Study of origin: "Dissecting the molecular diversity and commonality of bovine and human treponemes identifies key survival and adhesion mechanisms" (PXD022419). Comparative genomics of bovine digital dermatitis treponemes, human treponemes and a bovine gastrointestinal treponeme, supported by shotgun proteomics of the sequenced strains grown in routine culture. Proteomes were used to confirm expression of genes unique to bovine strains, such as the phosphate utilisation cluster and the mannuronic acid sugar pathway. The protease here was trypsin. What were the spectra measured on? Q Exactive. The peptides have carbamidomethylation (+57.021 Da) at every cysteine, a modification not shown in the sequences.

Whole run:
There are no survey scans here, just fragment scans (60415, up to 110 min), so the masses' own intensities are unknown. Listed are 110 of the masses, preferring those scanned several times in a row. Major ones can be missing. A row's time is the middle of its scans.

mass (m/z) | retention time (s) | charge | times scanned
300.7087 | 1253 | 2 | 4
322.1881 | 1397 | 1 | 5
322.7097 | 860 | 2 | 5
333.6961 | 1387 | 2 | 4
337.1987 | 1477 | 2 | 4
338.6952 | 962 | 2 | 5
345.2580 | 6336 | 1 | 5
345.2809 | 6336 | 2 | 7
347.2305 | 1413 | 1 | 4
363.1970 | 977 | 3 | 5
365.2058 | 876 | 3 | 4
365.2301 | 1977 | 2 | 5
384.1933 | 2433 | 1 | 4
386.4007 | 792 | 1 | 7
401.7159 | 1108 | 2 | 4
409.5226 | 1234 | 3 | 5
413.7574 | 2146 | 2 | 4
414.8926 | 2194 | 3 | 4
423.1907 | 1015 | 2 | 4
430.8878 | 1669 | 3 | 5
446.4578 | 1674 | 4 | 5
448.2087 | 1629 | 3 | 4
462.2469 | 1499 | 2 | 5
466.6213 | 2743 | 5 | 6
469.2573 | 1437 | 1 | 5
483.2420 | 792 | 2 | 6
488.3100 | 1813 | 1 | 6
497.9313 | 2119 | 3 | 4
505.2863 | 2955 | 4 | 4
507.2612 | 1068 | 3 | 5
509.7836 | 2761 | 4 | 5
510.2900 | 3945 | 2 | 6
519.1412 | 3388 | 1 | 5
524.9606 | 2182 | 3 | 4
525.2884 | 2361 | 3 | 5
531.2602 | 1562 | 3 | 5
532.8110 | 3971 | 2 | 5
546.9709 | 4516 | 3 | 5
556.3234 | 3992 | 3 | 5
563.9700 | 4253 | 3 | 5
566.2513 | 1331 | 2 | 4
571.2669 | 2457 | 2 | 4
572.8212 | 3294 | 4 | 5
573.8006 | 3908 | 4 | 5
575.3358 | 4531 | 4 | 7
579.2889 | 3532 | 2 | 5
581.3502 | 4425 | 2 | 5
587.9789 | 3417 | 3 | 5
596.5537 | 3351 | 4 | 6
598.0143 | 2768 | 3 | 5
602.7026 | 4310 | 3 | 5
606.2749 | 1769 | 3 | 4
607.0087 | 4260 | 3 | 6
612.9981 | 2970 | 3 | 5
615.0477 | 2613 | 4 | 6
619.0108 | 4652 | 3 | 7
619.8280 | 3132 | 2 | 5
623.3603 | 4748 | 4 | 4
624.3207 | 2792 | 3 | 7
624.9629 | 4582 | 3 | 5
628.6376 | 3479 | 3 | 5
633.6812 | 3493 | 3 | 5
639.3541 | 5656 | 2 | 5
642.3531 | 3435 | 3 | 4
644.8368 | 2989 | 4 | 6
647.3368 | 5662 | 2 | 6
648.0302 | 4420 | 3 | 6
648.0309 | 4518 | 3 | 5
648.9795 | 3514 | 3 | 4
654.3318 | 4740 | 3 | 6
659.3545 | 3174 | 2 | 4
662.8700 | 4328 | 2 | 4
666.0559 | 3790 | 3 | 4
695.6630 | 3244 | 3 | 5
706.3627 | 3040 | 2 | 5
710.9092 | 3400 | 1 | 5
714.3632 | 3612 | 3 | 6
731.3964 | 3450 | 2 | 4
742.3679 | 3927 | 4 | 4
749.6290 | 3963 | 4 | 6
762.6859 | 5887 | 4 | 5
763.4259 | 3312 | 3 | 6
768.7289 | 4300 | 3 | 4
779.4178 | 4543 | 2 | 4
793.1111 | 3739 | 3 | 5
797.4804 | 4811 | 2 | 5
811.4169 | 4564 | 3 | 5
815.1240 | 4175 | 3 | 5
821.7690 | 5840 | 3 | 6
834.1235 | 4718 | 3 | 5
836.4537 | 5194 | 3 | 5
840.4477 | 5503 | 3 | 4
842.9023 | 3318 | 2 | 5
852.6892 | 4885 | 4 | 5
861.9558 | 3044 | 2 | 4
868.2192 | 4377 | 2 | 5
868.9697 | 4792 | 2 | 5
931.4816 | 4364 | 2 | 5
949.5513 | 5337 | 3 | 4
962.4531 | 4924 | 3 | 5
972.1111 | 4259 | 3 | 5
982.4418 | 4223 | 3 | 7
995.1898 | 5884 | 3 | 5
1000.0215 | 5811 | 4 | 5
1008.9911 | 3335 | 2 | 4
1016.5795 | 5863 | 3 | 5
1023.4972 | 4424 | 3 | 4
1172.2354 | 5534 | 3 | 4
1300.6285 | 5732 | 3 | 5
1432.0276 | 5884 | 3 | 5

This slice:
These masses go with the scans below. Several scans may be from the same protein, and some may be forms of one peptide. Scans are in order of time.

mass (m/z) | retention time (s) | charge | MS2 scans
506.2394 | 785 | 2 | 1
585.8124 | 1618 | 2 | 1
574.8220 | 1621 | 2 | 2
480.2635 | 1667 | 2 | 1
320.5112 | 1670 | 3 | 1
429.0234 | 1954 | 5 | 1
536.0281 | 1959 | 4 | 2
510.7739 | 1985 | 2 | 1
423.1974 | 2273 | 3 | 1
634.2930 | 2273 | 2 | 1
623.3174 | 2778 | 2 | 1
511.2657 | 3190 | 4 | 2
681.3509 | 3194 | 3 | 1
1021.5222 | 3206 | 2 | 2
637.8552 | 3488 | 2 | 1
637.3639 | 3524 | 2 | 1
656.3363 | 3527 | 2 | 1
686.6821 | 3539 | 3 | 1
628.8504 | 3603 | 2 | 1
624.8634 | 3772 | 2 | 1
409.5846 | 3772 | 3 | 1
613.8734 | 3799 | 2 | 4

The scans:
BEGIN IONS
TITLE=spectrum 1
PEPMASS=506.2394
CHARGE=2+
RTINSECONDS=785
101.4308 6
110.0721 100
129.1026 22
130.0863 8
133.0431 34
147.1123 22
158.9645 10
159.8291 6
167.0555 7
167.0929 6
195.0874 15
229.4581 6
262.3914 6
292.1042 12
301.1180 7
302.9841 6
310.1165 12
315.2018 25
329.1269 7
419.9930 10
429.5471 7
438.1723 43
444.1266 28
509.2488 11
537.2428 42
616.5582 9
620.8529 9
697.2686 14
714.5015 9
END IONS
Proposed peptide: HGDQVCPAK, probability 0.99
Annotated peaks: imm H = 110.0721; b(4) = 438.1723; b(5) = 537.2428; imm C(cam) = 133.0431; y(3) = 315.2018; y(1) = 147.1123; y(1)-H2O = 129.1026; b(2) = 195.0874; b(6) = 697.2686; b(3)-H2O = 292.1042; b(3) = 310.1165; a(5) = 509.2488; y(1)-NH3 = 130.0863; CPA internal = 329.1269; a(2) = 167.0929

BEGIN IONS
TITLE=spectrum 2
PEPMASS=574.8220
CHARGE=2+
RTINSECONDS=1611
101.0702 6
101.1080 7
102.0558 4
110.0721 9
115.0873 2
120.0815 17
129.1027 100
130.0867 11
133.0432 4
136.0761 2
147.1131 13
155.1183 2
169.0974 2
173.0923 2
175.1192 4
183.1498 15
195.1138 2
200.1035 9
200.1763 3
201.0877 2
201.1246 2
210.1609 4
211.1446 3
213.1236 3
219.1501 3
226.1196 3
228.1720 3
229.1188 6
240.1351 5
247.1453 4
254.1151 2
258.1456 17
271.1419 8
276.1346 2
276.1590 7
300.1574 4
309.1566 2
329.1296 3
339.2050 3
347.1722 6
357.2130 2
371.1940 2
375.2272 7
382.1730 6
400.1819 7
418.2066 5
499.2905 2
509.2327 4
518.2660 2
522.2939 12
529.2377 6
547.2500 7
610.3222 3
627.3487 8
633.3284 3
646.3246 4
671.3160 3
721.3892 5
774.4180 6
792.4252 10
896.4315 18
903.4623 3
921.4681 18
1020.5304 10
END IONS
Proposed peptide: KVEAAQFVEK, probability 0.99
Annotated peaks: y(1)-H2O = 129.1027; y(8) = 921.4681; y(2)-H2O = 258.1456; imm F = 120.0815; y(1) = 147.1131; y(4) = 522.2939; y(1)-NH3 = 130.0867; y(9) = 1020.5304; y(7) = 792.4252; AAQ internal = 271.1419; b(6) = 627.3487; y(3) = 375.2272; EAAQ internal = 400.1819; a(1) = 101.1080; y(2) = 276.1590; imm Q = 101.0702; AQF internal = 347.1722; b(7) = 774.4180; AAQF internal = 418.2066; y(6) = 721.3892; VEA internal = 300.1574; b(2)-H2O = 210.1609; imm E = 102.0558; a(2) = 200.1763; b(2)-NH3 = 211.1446; b(3)-H2O = 339.2050; y(8)-H2O = 903.4623; b(2) = 228.1720; b(6)-NH3 = 610.3222; y(5)-NH3 = 633.3284; VEAA internal = 371.1940; b(3) = 357.2130; b(5) = 499.2905

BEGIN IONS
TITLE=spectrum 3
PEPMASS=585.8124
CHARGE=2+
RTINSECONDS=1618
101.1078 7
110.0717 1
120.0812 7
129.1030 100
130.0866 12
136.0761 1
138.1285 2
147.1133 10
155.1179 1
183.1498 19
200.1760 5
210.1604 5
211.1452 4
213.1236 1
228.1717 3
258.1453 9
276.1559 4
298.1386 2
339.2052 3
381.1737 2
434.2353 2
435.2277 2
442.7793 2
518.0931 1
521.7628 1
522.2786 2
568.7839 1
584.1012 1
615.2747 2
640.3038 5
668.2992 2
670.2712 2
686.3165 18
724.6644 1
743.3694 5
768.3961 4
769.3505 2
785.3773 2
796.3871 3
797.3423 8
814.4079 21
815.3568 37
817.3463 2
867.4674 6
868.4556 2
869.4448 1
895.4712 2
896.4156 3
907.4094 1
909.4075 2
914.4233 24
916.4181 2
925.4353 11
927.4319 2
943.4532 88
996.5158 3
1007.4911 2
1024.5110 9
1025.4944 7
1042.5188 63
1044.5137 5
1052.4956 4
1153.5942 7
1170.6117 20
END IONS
Proposed peptide: none found

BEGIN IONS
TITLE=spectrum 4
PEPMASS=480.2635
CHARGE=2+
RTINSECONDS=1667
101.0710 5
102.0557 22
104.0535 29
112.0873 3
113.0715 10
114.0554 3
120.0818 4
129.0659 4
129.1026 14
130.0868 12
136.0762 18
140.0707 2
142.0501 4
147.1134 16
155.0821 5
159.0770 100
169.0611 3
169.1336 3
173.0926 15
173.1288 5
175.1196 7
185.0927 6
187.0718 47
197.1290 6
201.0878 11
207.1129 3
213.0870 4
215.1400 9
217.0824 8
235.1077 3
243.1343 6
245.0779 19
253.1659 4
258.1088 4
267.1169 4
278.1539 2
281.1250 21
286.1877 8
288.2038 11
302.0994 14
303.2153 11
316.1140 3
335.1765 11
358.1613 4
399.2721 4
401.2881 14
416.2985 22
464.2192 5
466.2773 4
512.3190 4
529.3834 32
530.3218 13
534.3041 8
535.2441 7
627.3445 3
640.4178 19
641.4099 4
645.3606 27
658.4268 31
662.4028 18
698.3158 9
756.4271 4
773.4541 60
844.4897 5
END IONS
Proposed peptide: DADELLRK, probability 0.99
Annotated peaks: a(2) = 159.0770; y(6) = 773.4541; b(2) = 187.0718; y(4) = 529.3834; y(5) = 658.4268; imm E = 102.0557; y(3) = 416.2985; DE internal = 245.0779; y(5)-H2O = 640.4178; y(1) = 147.1134; b(3) = 302.0994; y(1)-H2O = 129.1026; y(1)-NH3 = 130.0868; y(2) = 303.2153; EL-CO internal = 215.1400; DE-CO internal = 217.0824; y(2)-NH3 = 286.1877; EL internal = 243.1343; y(7) = 844.4897; DEL internal = 358.1613; y(6)-NH3 = 756.4271; ELLR internal = 512.3190; y(3)-NH3 = 399.2721; ADE internal = 316.1140; b(2)-H2O = 169.0611; imm R-NH3 = 112.0873

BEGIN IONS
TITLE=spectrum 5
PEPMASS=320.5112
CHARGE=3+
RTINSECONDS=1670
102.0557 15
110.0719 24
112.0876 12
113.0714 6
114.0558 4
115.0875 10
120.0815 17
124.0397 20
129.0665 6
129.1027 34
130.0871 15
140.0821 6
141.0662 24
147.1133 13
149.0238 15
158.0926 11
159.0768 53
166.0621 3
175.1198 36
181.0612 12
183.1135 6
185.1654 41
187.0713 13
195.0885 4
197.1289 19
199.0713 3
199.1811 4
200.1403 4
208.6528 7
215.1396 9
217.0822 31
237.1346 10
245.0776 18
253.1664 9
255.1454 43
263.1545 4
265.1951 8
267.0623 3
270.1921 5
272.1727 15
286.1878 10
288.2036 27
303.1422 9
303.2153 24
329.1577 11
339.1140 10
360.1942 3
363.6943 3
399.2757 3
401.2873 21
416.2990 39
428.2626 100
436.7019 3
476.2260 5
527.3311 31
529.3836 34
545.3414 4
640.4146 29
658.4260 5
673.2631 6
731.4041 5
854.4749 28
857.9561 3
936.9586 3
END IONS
The same neutral mass as scan 4, in a different charge state and at about the same time. Recurring here: that scan's b(2), y(1), y(2), y(3), y(4) and y(5).
Proposed peptide: DADELLRK, probability 0.99
Annotated peaks: a(2) = 159.0768; y(3) = 416.2990; y(4) = 529.3836; y(1)-H2O = 129.1027; y(5)-H2O = 640.4146; y(2) = 303.2153; imm E = 102.0557; y(1)-NH3 = 130.0871; y(1) = 147.1133; b(2) = 187.0713; imm R-NH3 = 112.0876; y(2)-NH3 = 286.1878; y(4)^2 = 265.1951; y(3)^2 = 208.6528; y(5) = 658.4260; y(3)-NH3^2 = 200.1403; y(3)-NH3 = 399.2757

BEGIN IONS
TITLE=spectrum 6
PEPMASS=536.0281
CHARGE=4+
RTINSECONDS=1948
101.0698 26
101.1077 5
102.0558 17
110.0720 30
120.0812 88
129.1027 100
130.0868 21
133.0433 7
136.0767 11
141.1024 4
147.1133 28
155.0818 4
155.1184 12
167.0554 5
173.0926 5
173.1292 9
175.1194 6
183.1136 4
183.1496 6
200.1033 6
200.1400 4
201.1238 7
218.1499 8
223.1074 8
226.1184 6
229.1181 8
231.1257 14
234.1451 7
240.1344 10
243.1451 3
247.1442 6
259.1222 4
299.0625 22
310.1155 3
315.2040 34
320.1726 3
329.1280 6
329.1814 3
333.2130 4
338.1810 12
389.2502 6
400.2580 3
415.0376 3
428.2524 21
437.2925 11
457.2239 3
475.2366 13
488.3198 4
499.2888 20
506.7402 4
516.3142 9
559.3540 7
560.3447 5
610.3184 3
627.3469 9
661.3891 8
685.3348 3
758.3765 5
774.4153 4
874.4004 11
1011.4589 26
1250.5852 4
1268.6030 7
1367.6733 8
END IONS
Relative to scan 2, this peptide measures about 992.45 Da heavier. The peaks in common include that scan's b(5), b(6), b(7) and y(1). Moved by the same mass: scan 2's y(2) to 1268.6030 (y(11) here), y(3) to 1367.6733 (y(12) here).
Proposed peptide: KVEAAQFVEKHGDQVCPAK, probability 0.99
Annotated peaks: y(1)-H2O = 129.1027; imm F = 120.0812; y(3) = 315.2040; imm H = 110.0720; y(1) = 147.1133; imm Q = 101.0698; y(9) = 1011.4589; y(1)-NH3 = 130.0868; b(4) = 428.2524; b(5) = 499.2888; imm E = 102.0558; y(4) = 475.2366; y(8) = 874.4004; b(6) = 627.3469; VE internal = 229.1181; y(12) = 1367.6733; y(2) = 218.1499; imm C(cam) = 133.0433; y(2)-NH3 = 201.1238; y(11) = 1268.6030; CPA internal = 329.1280; AQ internal = 200.1033; FV internal = 247.1442; a(1) = 101.1077; y(2)-H2O = 200.1400; y(11)-H2O = 1250.5852; b(7) = 774.4153; y(4)-H2O = 457.2239; a(4) = 400.2580; y(6)-NH3 = 685.3348; HGD internal = 310.1155; b(6)-NH3 = 610.3184

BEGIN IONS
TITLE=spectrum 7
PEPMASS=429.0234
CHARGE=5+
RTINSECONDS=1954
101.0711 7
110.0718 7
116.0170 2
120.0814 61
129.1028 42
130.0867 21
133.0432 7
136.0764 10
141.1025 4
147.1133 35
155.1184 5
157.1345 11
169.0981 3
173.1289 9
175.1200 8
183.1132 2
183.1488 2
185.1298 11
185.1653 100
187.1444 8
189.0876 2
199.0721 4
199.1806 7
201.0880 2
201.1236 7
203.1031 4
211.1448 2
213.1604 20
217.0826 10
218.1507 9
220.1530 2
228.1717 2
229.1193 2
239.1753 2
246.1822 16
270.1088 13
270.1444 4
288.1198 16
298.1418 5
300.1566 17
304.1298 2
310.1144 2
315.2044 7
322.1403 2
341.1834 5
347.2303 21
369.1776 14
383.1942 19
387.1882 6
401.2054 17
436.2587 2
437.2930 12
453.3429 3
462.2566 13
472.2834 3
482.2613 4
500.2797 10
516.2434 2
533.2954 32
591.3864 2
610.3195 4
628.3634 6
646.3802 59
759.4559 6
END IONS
Same neutral mass as scan 6, at another charge and at about the same time. Shared peaks include scan 6's y(1), y(2) and y(3).
Proposed peptide: KVEAAQFVEKHGDQVCPAK, probability 0.60; else none of these, probability 0.40
Annotated peaks: imm F = 120.0814; y(1)-H2O = 129.1028; y(1) = 147.1133; y(1)-NH3 = 130.0867; VEA internal = 300.1566; y(2) = 218.1507; y(2)-NH3 = 201.1236; imm H = 110.0718; imm C(cam) = 133.0432; imm Q = 101.0711; y(3) = 315.2044; b(5)-NH3 = 482.2613; b(6)-NH3 = 610.3195; HGD internal = 310.1144; b(2) = 228.1717; b(2)-NH3 = 211.1448
Another precursor seems to contribute: VIIADTVK (2+, m/z 429.77): b(2) = 213.1604; y(2) = 246.1822; y(3) = 347.2303; y(4) = 462.2566; y(5) = 533.2954; y(6) = 646.3802; y(7) = 759.4559

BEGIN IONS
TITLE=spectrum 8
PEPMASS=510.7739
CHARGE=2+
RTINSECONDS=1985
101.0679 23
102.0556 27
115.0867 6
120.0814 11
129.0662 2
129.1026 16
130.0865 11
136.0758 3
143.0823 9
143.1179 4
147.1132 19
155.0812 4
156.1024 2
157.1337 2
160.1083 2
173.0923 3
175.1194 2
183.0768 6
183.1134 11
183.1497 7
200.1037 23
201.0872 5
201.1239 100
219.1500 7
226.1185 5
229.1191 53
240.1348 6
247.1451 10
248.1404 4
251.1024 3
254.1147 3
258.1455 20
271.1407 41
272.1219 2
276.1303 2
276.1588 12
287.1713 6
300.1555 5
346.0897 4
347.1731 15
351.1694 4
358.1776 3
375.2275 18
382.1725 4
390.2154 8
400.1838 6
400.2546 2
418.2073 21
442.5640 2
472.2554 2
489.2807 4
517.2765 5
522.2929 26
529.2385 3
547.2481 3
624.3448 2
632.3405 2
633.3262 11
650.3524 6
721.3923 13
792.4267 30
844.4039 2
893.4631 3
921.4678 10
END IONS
Compared with scan 2, the neutral mass is about 128.10 Da lighter. Shared peaks include that scan's y(1), y(2), y(3), y(4), y(6), y(7) and y(8). Shifted by that mass: scan 2's b(3) to 229.1191 (b(2) here).
Proposed peptide: VEAAQFVEK, probability 0.99
Annotated peaks: a(2) = 201.1239; b(2) = 229.1191; AAQ internal = 271.1407; y(7) = 792.4267; imm E = 102.0556; y(4) = 522.2929; AQ internal = 200.1037; AAQF internal = 418.2073; y(2)-H2O = 258.1455; y(1) = 147.1132; y(3) = 375.2275; y(1)-H2O = 129.1026; AQF internal = 347.1731; y(6) = 721.3923; y(2) = 276.1588; y(1)-NH3 = 130.0865; y(5)-NH3 = 633.3262; imm F = 120.0814; y(8) = 921.4678; FV internal = 247.1451; AA internal = 143.0823; FV-CO internal = 219.1500; y(5) = 650.3524; AA-CO internal = 115.0867; EA-H2O internal = 183.0768; EAAQ internal = 400.1838; b(3) = 300.1555; EA internal = 201.0872; EA-CO internal = 173.0923; y(5)-H2O = 632.3405

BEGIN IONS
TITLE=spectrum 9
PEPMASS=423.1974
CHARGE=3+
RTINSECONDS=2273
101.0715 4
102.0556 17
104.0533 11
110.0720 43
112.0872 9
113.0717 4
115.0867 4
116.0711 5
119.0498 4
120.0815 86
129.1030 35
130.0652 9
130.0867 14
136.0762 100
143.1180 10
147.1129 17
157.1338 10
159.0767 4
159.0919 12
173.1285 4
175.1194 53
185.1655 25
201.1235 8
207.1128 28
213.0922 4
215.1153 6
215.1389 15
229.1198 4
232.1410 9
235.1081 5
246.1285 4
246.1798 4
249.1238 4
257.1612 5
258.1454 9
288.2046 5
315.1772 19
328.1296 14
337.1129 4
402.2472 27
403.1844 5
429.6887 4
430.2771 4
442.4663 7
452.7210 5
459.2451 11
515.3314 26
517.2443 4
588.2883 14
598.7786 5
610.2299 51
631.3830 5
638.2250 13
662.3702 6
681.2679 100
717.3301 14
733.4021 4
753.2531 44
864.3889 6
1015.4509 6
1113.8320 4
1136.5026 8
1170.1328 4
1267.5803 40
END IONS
Proposed peptide: AYEVHDLGIGR + a calcium ion in place of two protons (+37.947 Da) (site open), probability 0.90
Annotated peaks: imm Y = 136.0762; y(1) = 175.1194; b(6) = 753.2531; imm H = 110.0720; precursor = 1267.5803; a(2) = 207.1128; y(4) = 402.2472; y(5) = 515.3314; imm E = 102.0556; imm R-NH3 = 112.0872; y(2) = 232.1410; y(2)-NH3 = 215.1153; y(8)^2 = 452.7210; y(10)^2 = 598.7786; b(2) = 235.1081; y(7)^2 = 403.1844; y(9)^2 = 517.2443

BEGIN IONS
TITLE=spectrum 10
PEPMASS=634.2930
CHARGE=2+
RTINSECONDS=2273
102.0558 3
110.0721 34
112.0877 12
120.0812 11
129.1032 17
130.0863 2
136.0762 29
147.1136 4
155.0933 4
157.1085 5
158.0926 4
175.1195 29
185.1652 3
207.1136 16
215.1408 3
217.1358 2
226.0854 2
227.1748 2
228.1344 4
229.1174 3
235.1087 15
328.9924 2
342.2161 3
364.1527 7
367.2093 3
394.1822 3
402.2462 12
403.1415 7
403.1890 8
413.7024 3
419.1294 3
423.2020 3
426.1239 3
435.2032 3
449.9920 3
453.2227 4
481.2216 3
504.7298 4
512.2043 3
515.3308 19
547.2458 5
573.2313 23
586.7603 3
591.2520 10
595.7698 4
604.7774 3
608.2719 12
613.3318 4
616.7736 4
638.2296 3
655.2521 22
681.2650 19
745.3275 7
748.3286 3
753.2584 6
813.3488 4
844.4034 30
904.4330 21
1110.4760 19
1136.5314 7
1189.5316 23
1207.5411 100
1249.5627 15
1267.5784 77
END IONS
Same neutral mass as scan 9, in a different charge state and at about the same time. Recurring here: that scan's b(2), b(6), y(1), y(4), y(5) and y(7)^2.
Proposed peptide: AYEVHDLGIGR with a calcium ion in place of two protons (+37.947 Da); the site is not settled, probability 0.90
Annotated peaks: precursor = 1267.5784; imm H = 110.0721; y(1) = 175.1195; imm Y = 136.0762; y(8) = 904.4330; y(5) = 515.3308; a(2) = 207.1136; b(2) = 235.1087; imm R-NH3 = 112.0877; y(4) = 402.2462; y(7)^2 = 403.1890; b(3) = 364.1527; b(6) = 753.2584; y(1)-H2O = 157.1085; b(10)^2 = 547.2458; GIG internal = 228.1344; y(1)-NH3 = 158.0926; y(7)-H2O^2 = 394.1822; imm E = 102.0558

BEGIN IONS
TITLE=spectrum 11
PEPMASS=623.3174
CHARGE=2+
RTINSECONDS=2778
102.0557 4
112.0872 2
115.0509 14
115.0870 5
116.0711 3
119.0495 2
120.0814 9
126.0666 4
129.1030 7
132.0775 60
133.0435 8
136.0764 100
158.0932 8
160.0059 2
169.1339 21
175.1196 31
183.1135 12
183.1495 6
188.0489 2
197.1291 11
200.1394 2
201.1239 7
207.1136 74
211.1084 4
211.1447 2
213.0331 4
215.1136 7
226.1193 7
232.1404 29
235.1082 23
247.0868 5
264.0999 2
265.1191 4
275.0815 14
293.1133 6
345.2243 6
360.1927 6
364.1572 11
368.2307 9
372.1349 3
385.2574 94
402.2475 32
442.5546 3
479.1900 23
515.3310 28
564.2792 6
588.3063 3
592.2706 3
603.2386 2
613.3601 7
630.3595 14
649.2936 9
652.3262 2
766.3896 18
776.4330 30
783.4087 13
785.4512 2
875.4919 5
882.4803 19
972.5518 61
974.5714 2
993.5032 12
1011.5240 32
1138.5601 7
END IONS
Against scan 9, this peptide measures about 21.95 Da lighter. Shared peaks include that scan's b(2), y(1), y(2), y(4) and y(5).
Proposed peptide: AYEVH(ox)DLGIGR, probability 0.90
Annotated peaks: imm Y = 136.0764; a(2) = 207.1136; y(4) = 402.2475; y(9) = 1011.5240; y(1) = 175.1196; y(2) = 232.1404; y(5) = 515.3310; b(2) = 235.1082; y(8) = 882.4803; y(7)-NH3 = 766.3896; y(6) = 630.3595; y(7) = 783.4087; y(9)-H2O = 993.5032; y(1)-NH3 = 158.0932; y(2)-NH3 = 215.1136; y(3) = 345.2243; YE internal = 293.1133; YE-CO internal = 265.1191; imm E = 102.0557; imm R-NH3 = 112.0872

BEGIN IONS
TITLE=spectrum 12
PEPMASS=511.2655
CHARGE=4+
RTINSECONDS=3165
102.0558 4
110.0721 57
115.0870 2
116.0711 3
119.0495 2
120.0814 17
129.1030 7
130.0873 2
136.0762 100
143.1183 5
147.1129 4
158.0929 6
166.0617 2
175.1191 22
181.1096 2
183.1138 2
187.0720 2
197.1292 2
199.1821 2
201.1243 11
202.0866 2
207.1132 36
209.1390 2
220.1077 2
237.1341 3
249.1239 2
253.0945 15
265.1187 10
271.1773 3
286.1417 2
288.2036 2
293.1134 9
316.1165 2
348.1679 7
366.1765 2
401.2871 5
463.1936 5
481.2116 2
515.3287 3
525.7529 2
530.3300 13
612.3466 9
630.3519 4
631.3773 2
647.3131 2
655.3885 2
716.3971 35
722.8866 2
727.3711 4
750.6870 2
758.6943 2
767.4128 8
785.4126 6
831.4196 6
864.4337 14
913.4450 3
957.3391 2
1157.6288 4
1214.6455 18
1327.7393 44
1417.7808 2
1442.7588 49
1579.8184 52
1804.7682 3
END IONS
Proposed peptide: AYEVHDLGIGRDADELLR, probability 0.99
Annotated peaks: imm Y = 136.0762; imm H = 110.0721; y(14) = 1579.8184; y(13) = 1442.7588; y(12) = 1327.7393; a(2) = 207.1132; y(6) = 716.3971; y(1) = 175.1191; y(11) = 1214.6455; HD internal = 253.0945; y(4) = 530.3300; YE-CO internal = 265.1187; YE internal = 293.1134; EVH-H2O internal = 348.1679; y(1)-NH3 = 158.0929; y(7) = 831.4196; y(3) = 401.2871; imm E = 102.0558; y(10) = 1157.6288; VH internal = 237.1341; y(2)-NH3 = 271.1773; VH-CO internal = 209.1390; EVH internal = 366.1765; ADE internal = 316.1165; DLG internal = 286.1417; y(2) = 288.2036; DA internal = 187.0720

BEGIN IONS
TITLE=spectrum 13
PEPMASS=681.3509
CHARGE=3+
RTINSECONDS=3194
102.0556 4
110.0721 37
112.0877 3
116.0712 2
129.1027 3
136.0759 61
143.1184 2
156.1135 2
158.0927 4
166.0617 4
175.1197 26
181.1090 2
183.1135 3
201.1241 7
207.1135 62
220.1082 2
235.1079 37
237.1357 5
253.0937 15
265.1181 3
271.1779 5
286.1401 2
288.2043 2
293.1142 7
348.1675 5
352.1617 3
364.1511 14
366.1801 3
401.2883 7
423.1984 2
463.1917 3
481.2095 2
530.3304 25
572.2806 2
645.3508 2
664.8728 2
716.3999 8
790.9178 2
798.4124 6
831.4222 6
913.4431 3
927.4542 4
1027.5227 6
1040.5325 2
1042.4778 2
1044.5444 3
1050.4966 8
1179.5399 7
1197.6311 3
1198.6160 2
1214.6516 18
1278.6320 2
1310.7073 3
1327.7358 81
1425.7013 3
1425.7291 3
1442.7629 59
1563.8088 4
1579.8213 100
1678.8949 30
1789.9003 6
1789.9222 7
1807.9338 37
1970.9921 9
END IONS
The same neutral mass as scan 12, at another charge and at about the same time. Shared peaks include scan 12's y(3), y(4), y(6), y(7), y(11), y(12), y(13) and y(14).
Proposed peptide: AYEVHDLGIGRDADELLR, probability 0.99
Annotated peaks: y(14) = 1579.8213; y(12) = 1327.7358; a(2) = 207.1135; imm Y = 136.0759; y(13) = 1442.7629; imm H = 110.0721; b(2) = 235.1079; y(16) = 1807.9338; y(15) = 1678.8949; y(1) = 175.1197; y(4) = 530.3304; y(11) = 1214.6516; HD internal = 253.0937; b(3) = 364.1511; y(17) = 1970.9921; y(6) = 716.3999; y(3) = 401.2883; y(16)-H2O = 1789.9222; YE internal = 293.1142; y(7) = 831.4222; y(9)-NH3 = 1027.5227; EVH-H2O internal = 348.1675; VH internal = 237.1357; y(2)-NH3 = 271.1779; y(1)-NH3 = 158.0927; imm E = 102.0556; y(11)-NH3 = 1197.6311; YE-CO internal = 265.1181; y(9) = 1044.5444; y(13)-NH3 = 1425.7291; EVH internal = 366.1801; y(12)-NH3 = 1310.7073; VHD internal = 352.1617; imm R-NH3 = 112.0877; DLG internal = 286.1401; y(2) = 288.2043; HDLG internal = 423.1984

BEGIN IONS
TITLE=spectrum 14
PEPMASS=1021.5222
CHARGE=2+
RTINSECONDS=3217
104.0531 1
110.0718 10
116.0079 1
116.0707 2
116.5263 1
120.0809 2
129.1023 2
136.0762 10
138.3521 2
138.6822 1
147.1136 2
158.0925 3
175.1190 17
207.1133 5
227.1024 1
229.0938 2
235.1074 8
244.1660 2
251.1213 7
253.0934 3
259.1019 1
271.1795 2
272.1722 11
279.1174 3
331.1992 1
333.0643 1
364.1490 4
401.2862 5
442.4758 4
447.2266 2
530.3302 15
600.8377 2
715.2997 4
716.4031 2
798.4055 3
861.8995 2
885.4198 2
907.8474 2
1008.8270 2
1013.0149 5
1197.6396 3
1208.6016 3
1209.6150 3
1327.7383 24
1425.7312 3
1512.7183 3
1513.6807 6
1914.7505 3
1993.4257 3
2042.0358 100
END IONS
Same neutral mass as scan 13, in a different charge state and at about the same time. Recurring here: scan 13's b(2), b(3), y(1), y(3), y(4), y(6) and y(12).
Proposed peptide: AYEVHDLGIGRDADELLR, probability 0.90
Annotated peaks: precursor = 2042.0358; y(12) = 1327.7383; y(1) = 175.1190; y(4) = 530.3302; imm H = 110.0718; imm Y = 136.0762; b(2) = 235.1074; precursor-NH3^2 = 1013.0149; a(2) = 207.1133; y(3) = 401.2862; b(6) = 715.2997; b(3) = 364.1490; b(14) = 1512.7183; y(11)-NH3 = 1197.6396; y(1)-NH3 = 158.0925; y(13)-NH3 = 1425.7312; HD internal = 253.0934; y(6) = 716.4031; b(8) = 885.4198; y(2)-NH3 = 271.1795

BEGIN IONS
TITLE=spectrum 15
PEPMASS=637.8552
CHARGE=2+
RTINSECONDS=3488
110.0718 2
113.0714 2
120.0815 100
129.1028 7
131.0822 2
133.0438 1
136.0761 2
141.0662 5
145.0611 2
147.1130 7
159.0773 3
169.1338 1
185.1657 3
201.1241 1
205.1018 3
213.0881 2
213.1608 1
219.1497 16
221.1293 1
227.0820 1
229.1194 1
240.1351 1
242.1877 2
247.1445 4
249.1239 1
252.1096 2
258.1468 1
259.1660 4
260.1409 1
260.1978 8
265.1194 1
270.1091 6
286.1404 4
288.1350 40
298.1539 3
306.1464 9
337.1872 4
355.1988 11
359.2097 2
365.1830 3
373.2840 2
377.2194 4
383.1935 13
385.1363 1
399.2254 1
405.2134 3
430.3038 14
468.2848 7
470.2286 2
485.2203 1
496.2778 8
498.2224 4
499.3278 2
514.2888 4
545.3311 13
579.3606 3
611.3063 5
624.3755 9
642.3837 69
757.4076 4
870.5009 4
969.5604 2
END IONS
Proposed peptide: GTFVIDPN(deam)GIIK, probability 0.99
Annotated peaks: imm F = 120.0815; y(6) = 642.3837; b(3)-H2O = 288.1350; FV-CO internal = 219.1497; y(4) = 430.3038; y(5) = 545.3311; PN(deam)GI internal = 383.1935; b(3) = 306.1464; PN(deam)GII internal = 496.2778; y(2) = 260.1978; y(1) = 147.1130; y(1)-H2O = 129.1028; PN(deam)G internal = 270.1091; b(2)-H2O = 141.0662; FV internal = 247.1445; a(4) = 377.2194; y(7) = 757.4076; N(deam)GI internal = 286.1404; y(8) = 870.5009; b(4) = 405.2134; VI-CO internal = 185.1657; b(2) = 159.0773; a(2) = 131.0822; y(3) = 373.2840; y(9) = 969.5604; y(2)-H2O = 242.1877; DP internal = 213.0881; TF-CO internal = 221.1293; N(deam)GII internal = 399.2254; ID-CO internal = 201.1241; VI internal = 213.1608; TF internal = 249.1239; DPN(deam)G internal = 385.1363; ID internal = 229.1194

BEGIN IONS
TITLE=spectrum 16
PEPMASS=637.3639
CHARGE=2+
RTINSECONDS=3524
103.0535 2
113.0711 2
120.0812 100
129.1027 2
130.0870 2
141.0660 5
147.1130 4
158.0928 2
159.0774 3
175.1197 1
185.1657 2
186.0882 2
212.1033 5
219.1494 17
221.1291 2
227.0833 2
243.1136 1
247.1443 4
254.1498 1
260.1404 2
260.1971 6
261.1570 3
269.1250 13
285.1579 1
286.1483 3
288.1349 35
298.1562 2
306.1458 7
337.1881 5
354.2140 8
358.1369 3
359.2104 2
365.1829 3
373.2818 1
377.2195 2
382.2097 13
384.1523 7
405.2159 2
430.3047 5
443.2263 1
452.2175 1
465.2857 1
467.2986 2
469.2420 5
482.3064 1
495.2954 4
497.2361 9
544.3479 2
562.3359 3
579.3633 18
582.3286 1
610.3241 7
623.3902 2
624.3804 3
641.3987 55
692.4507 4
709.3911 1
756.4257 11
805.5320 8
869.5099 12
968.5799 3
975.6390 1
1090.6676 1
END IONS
Compared with scan 15, the neutral mass is about 0.98 Da lighter. Recurring here: scan 15's b(2), b(3), b(4), y(1), y(2), y(3) and y(4). Shifted by that mass: scan 15's y(5) to 544.3479, y(6) to 641.3987, y(7) to 756.4257, y(8) to 869.5099, y(9) to 968.5799.
Proposed peptide: GTFVIDPNGIIK, probability 0.99
Annotated peaks: imm F = 120.0812; y(6) = 641.3987; b(3)-H2O = 288.1349; FV-CO internal = 219.1494; PNG internal = 269.1250; PNGI internal = 382.2097; y(8) = 869.5099; y(7) = 756.4257; DPNG internal = 384.1523; b(3) = 306.1458; y(2) = 260.1971; y(4) = 430.3047; b(2)-H2O = 141.0660; PN internal = 212.1033; FV internal = 247.1443; PNGII internal = 495.2954; y(1) = 147.1130; y(9) = 968.5799; b(2) = 159.0774; a(4) = 377.2195; y(1)-H2O = 129.1027; b(4) = 405.2159; y(5) = 544.3479; y(1)-NH3 = 130.0870; NGI internal = 285.1579; y(3) = 373.2818

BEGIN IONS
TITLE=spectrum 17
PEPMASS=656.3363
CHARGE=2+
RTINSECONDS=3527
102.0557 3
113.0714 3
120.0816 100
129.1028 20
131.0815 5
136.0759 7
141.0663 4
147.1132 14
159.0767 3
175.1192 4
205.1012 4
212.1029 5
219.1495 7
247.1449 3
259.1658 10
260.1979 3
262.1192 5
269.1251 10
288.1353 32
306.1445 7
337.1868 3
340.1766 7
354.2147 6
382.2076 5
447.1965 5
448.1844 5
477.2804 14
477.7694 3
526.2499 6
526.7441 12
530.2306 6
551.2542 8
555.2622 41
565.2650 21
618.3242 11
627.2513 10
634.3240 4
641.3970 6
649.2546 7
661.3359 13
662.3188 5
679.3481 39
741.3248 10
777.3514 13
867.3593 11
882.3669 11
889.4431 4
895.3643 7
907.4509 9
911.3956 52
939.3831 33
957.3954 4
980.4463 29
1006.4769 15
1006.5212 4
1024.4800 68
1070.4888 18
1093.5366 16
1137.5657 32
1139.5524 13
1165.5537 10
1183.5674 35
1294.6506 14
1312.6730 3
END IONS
Against scan 16, the neutral mass is about 37.94 Da heavier. The peaks in common include that scan's b(2), b(3), y(1), y(2) and y(6). Shifted by that mass: scan 16's y(8) to 907.4509, y(9) to 1006.5212.
Proposed peptide: GTFVIDPNGIIK with a calcium ion in place of two protons (+37.947 Da) (unlocalised), probability 0.90
Annotated peaks: imm F = 120.0816; a(9) = 911.3956; b(9) = 939.3831; a(11) = 1137.5657; b(3)-H2O = 288.1353; y(1)-H2O = 129.1028; y(1) = 147.1132; y(7)-NH3 = 777.3514; b(8) = 882.3669; b(11) = 1165.5537; PNG internal = 269.1251; y(8) = 907.4509; b(3) = 306.1445; y(6) = 641.3970; PNGI internal = 382.2076; a(2) = 131.0815; y(8)-H2O = 889.4431; y(9) = 1006.5212; b(2)-H2O = 141.0663; y(2) = 260.1979; b(2) = 159.0767

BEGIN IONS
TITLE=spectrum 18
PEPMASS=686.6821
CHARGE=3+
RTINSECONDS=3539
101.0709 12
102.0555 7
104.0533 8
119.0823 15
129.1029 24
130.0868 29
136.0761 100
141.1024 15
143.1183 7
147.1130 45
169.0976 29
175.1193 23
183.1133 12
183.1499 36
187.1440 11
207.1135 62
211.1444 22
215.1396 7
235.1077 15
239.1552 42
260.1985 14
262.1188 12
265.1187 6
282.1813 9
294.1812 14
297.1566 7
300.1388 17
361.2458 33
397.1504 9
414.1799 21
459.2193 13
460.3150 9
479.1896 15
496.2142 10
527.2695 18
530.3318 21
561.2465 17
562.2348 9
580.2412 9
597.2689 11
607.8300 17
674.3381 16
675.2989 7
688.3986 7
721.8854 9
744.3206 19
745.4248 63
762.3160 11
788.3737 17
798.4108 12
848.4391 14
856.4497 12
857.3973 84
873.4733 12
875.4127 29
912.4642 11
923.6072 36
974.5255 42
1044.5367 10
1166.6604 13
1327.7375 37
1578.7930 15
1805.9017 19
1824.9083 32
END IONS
Proposed peptide: AYEVH(ox)DLGIGRDADELLR, probability 0.40; else none of these, probability 0.60
Annotated peaks: imm Y = 136.0761; a(2) = 207.1135; y(12) = 1327.7375; y(1) = 175.1193; y(4) = 530.3318; y(16)-H2O = 1805.9017; y(11)^2 = 607.8300; b(2) = 235.1077; y(14)-NH3 = 1578.7930; y(14)^2 = 798.4108; y(16)^2 = 912.4642; y(9) = 1044.5367; y(13)^2 = 721.8854; imm E = 102.0555

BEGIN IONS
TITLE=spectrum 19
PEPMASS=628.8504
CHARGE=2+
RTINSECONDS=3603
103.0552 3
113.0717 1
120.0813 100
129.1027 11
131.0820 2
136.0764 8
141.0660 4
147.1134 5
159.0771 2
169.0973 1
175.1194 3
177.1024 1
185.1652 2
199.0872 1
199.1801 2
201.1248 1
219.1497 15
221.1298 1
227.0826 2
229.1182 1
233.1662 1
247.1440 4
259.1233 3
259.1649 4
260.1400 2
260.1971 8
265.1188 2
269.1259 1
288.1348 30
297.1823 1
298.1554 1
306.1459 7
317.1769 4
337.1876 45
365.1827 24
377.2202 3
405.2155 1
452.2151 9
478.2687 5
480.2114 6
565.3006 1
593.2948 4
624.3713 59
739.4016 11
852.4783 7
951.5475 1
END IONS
Against scan 16, this peptide measures about 17.03 Da lighter. The peaks in common include scan 16's b(2), b(3), b(4), y(1) and y(2). Shifted by that mass: that scan's y(6) to 624.3713, y(7) to 739.4016, y(8) to 852.4783, y(9) to 951.5475.
Proposed peptide: GTFVIDPN(-nh3)GIIK, probability 0.70; else none of these, probability 0.30
Annotated peaks: imm F = 120.0813; y(6) = 624.3713; b(3)-H2O = 288.1348; PN(-nh3)GI internal = 365.1827; FV-CO internal = 219.1497; y(7) = 739.4016; y(1)-H2O = 129.1027; y(2) = 260.1971; b(3) = 306.1459; y(8) = 852.4783; PN(-nh3)GII internal = 478.2687; y(1) = 147.1134; FV internal = 247.1440; b(2)-H2O = 141.0660; a(4) = 377.2202; b(2) = 159.0771; a(2) = 131.0820; b(4) = 405.2155; y(9) = 951.5475; ID-CO internal = 201.1248; ID internal = 229.1182

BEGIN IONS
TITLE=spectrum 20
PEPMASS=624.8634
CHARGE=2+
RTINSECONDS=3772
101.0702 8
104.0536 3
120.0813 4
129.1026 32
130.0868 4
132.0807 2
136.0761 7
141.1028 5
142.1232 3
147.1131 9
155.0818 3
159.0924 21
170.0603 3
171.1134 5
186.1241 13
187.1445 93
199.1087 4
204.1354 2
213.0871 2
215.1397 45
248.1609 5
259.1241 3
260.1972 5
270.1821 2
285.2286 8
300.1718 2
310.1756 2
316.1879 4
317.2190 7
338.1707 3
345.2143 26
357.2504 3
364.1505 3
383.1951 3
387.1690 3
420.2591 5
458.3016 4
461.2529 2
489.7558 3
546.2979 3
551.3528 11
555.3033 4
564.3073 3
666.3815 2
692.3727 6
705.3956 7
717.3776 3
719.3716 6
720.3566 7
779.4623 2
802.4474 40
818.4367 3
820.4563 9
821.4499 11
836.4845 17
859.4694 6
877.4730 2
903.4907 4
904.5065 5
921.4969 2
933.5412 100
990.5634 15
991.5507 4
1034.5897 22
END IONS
Proposed peptide: TLTPGIDLVGKL and a sodium ion in place of a proton (+21.982 Da), position not fixed by the fragments, probability 0.90
Annotated peaks: y(9) = 933.5412; a(2) = 187.1445; b(2) = 215.1397; y(10) = 1034.5897; y(8) = 836.4845; GK internal = 186.1241; y(3) = 317.2190; b(7) = 720.3566; GI internal = 171.1134; y(2) = 260.1972; TP internal = 199.1087; b(3) = 316.1879; PG internal = 155.0818; y(7) = 779.4623; LVG internal = 270.1821; y(6) = 666.3815

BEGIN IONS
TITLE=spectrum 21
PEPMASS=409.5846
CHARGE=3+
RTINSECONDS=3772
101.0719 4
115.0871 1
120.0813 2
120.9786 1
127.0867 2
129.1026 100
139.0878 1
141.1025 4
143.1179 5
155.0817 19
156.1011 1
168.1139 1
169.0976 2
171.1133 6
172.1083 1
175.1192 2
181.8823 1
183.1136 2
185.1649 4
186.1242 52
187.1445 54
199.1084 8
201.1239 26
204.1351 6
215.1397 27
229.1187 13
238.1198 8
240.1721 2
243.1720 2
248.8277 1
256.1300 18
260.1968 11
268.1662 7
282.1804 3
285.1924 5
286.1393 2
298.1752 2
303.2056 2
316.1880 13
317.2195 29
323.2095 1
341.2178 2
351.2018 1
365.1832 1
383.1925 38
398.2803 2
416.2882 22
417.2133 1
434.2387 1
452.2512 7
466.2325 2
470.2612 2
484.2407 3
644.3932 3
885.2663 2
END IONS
Relative to scan 20, this peptide measures about 21.98 Da lighter. Recurring here: that scan's b(2), b(3), y(2) and y(3).
Proposed peptide: TLTPGIDLVGKL, probability 0.99
Annotated peaks: a(2) = 187.1445; PGID internal = 383.1925; y(3) = 317.2195; b(2) = 215.1397; y(4) = 416.2882; TPG internal = 256.1300; b(3) = 316.1880; y(2) = 260.1968; TPG-H2O internal = 238.1198; b(5)-H2O = 452.2512; PGI internal = 268.1662; VGK internal = 285.1924; y(4)-H2O = 398.2803; b(5) = 470.2612; GID internal = 286.1393; b(3)-H2O = 298.1752; y(2)-NH3 = 243.1720

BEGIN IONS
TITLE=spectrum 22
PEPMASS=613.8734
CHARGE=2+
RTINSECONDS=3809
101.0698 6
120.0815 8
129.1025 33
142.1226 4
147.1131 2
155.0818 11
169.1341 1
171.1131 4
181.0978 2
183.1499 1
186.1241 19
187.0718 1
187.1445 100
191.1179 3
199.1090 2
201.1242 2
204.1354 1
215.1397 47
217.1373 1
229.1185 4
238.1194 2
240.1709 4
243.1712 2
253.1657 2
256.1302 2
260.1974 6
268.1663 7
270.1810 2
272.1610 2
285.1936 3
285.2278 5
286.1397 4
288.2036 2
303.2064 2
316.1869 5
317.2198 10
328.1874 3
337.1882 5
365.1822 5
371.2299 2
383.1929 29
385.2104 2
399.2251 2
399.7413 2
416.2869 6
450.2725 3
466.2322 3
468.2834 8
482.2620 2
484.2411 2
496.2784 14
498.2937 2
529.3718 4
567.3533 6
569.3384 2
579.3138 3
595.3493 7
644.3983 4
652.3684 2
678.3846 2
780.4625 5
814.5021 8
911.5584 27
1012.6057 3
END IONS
The same neutral mass as scan 21, in a different charge state. The peaks in common include that scan's b(2), b(3), y(2), y(3) and y(4).
Proposed peptide: TLTPGIDLVGKL, probability 0.99
Annotated peaks: a(2) = 187.1445; b(2) = 215.1397; PGID internal = 383.1929; y(9) = 911.5584; GK internal = 186.1241; PGIDL internal = 496.2784; PG internal = 155.0818; y(3) = 317.2198; y(8) = 814.5021; PGI internal = 268.1663; PGIDLV internal = 595.3493; y(4) = 416.2869; y(2) = 260.1974; b(3) = 316.1869; GID internal = 286.1397; ID internal = 229.1185; GI internal = 171.1131; y(6) = 644.3983; y(5) = 529.3718; y(10) = 1012.6057; VGK internal = 285.1936; DLV internal = 328.1874; TP internal = 199.1090; LVG internal = 270.1810; y(10)-NH3^2 = 498.2937; ID-CO internal = 201.1242; GIDL internal = 399.2251; TPG internal = 256.1302; TP-H2O internal = 181.0978; y(2)-NH3 = 243.1712; TPG-H2O internal = 238.1194; DLVG internal = 385.2104

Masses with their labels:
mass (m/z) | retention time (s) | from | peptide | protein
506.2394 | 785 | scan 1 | HGDQVCPAK | ahpC
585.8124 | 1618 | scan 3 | unknown | -
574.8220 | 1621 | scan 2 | KVEAAQFVEK | ahpC
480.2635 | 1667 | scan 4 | DADELLRK | ahpC
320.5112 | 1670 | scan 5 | DADELLRK | ahpC
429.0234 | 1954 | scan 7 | KVEAAQFVEKHGDQVCPAK (uncertain) | ahpC, if the peptide is right
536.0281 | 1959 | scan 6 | KVEAAQFVEKHGDQVCPAK | ahpC
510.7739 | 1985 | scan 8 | VEAAQFVEK | ahpC
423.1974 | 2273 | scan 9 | AYEVHDLGIGR + a calcium ion in place of two protons (+37.947 Da) (site open) | ahpC
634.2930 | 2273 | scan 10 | AYEVHDLGIGR and a calcium ion in place of two protons (+37.947 Da), position not fixed by the fragments | ahpC
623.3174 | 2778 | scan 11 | AYEVH(ox)DLGIGR | ahpC
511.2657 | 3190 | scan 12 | AYEVHDLGIGRDADELLR | ahpC
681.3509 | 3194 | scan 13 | AYEVHDLGIGRDADELLR | ahpC
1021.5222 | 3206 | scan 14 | AYEVHDLGIGRDADELLR | ahpC
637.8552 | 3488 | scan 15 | GTFVIDPN(deam)GIIK | ahpC
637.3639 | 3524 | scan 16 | GTFVIDPNGIIK | ahpC
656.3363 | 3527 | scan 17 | GTFVIDPNGIIK and a calcium ion in place of two protons (+37.947 Da), position not fixed by the fragments | ahpC
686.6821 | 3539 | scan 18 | AYEVH(ox)DLGIGRDADELLR (only a guess) | ahpC, if the peptide is right
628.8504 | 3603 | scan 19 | GTFVIDPN(-nh3)GIIK (uncertain) | ahpC, if the peptide is right
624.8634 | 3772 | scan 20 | TLTPGIDLVGKL plus a sodium ion in place of a proton (+21.982 Da), site not determined | ahpC
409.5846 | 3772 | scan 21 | TLTPGIDLVGKL | ahpC
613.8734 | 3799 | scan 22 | TLTPGIDLVGKL | ahpC

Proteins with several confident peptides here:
- Scans 1, 2, 4, 5, 6, 8, 9, 10, 11, 12, 13, 14, 15, 16, 17, 20, 21 and 22: 9 peptides of Alkyl hydroperoxide reductase C (ahpC, A0A0B7GXQ1, Treponema phagedenis). These scans cover residues 124-172 and 179-190 of its 190 residues. Scans 7, 18 and 19 may belong here too.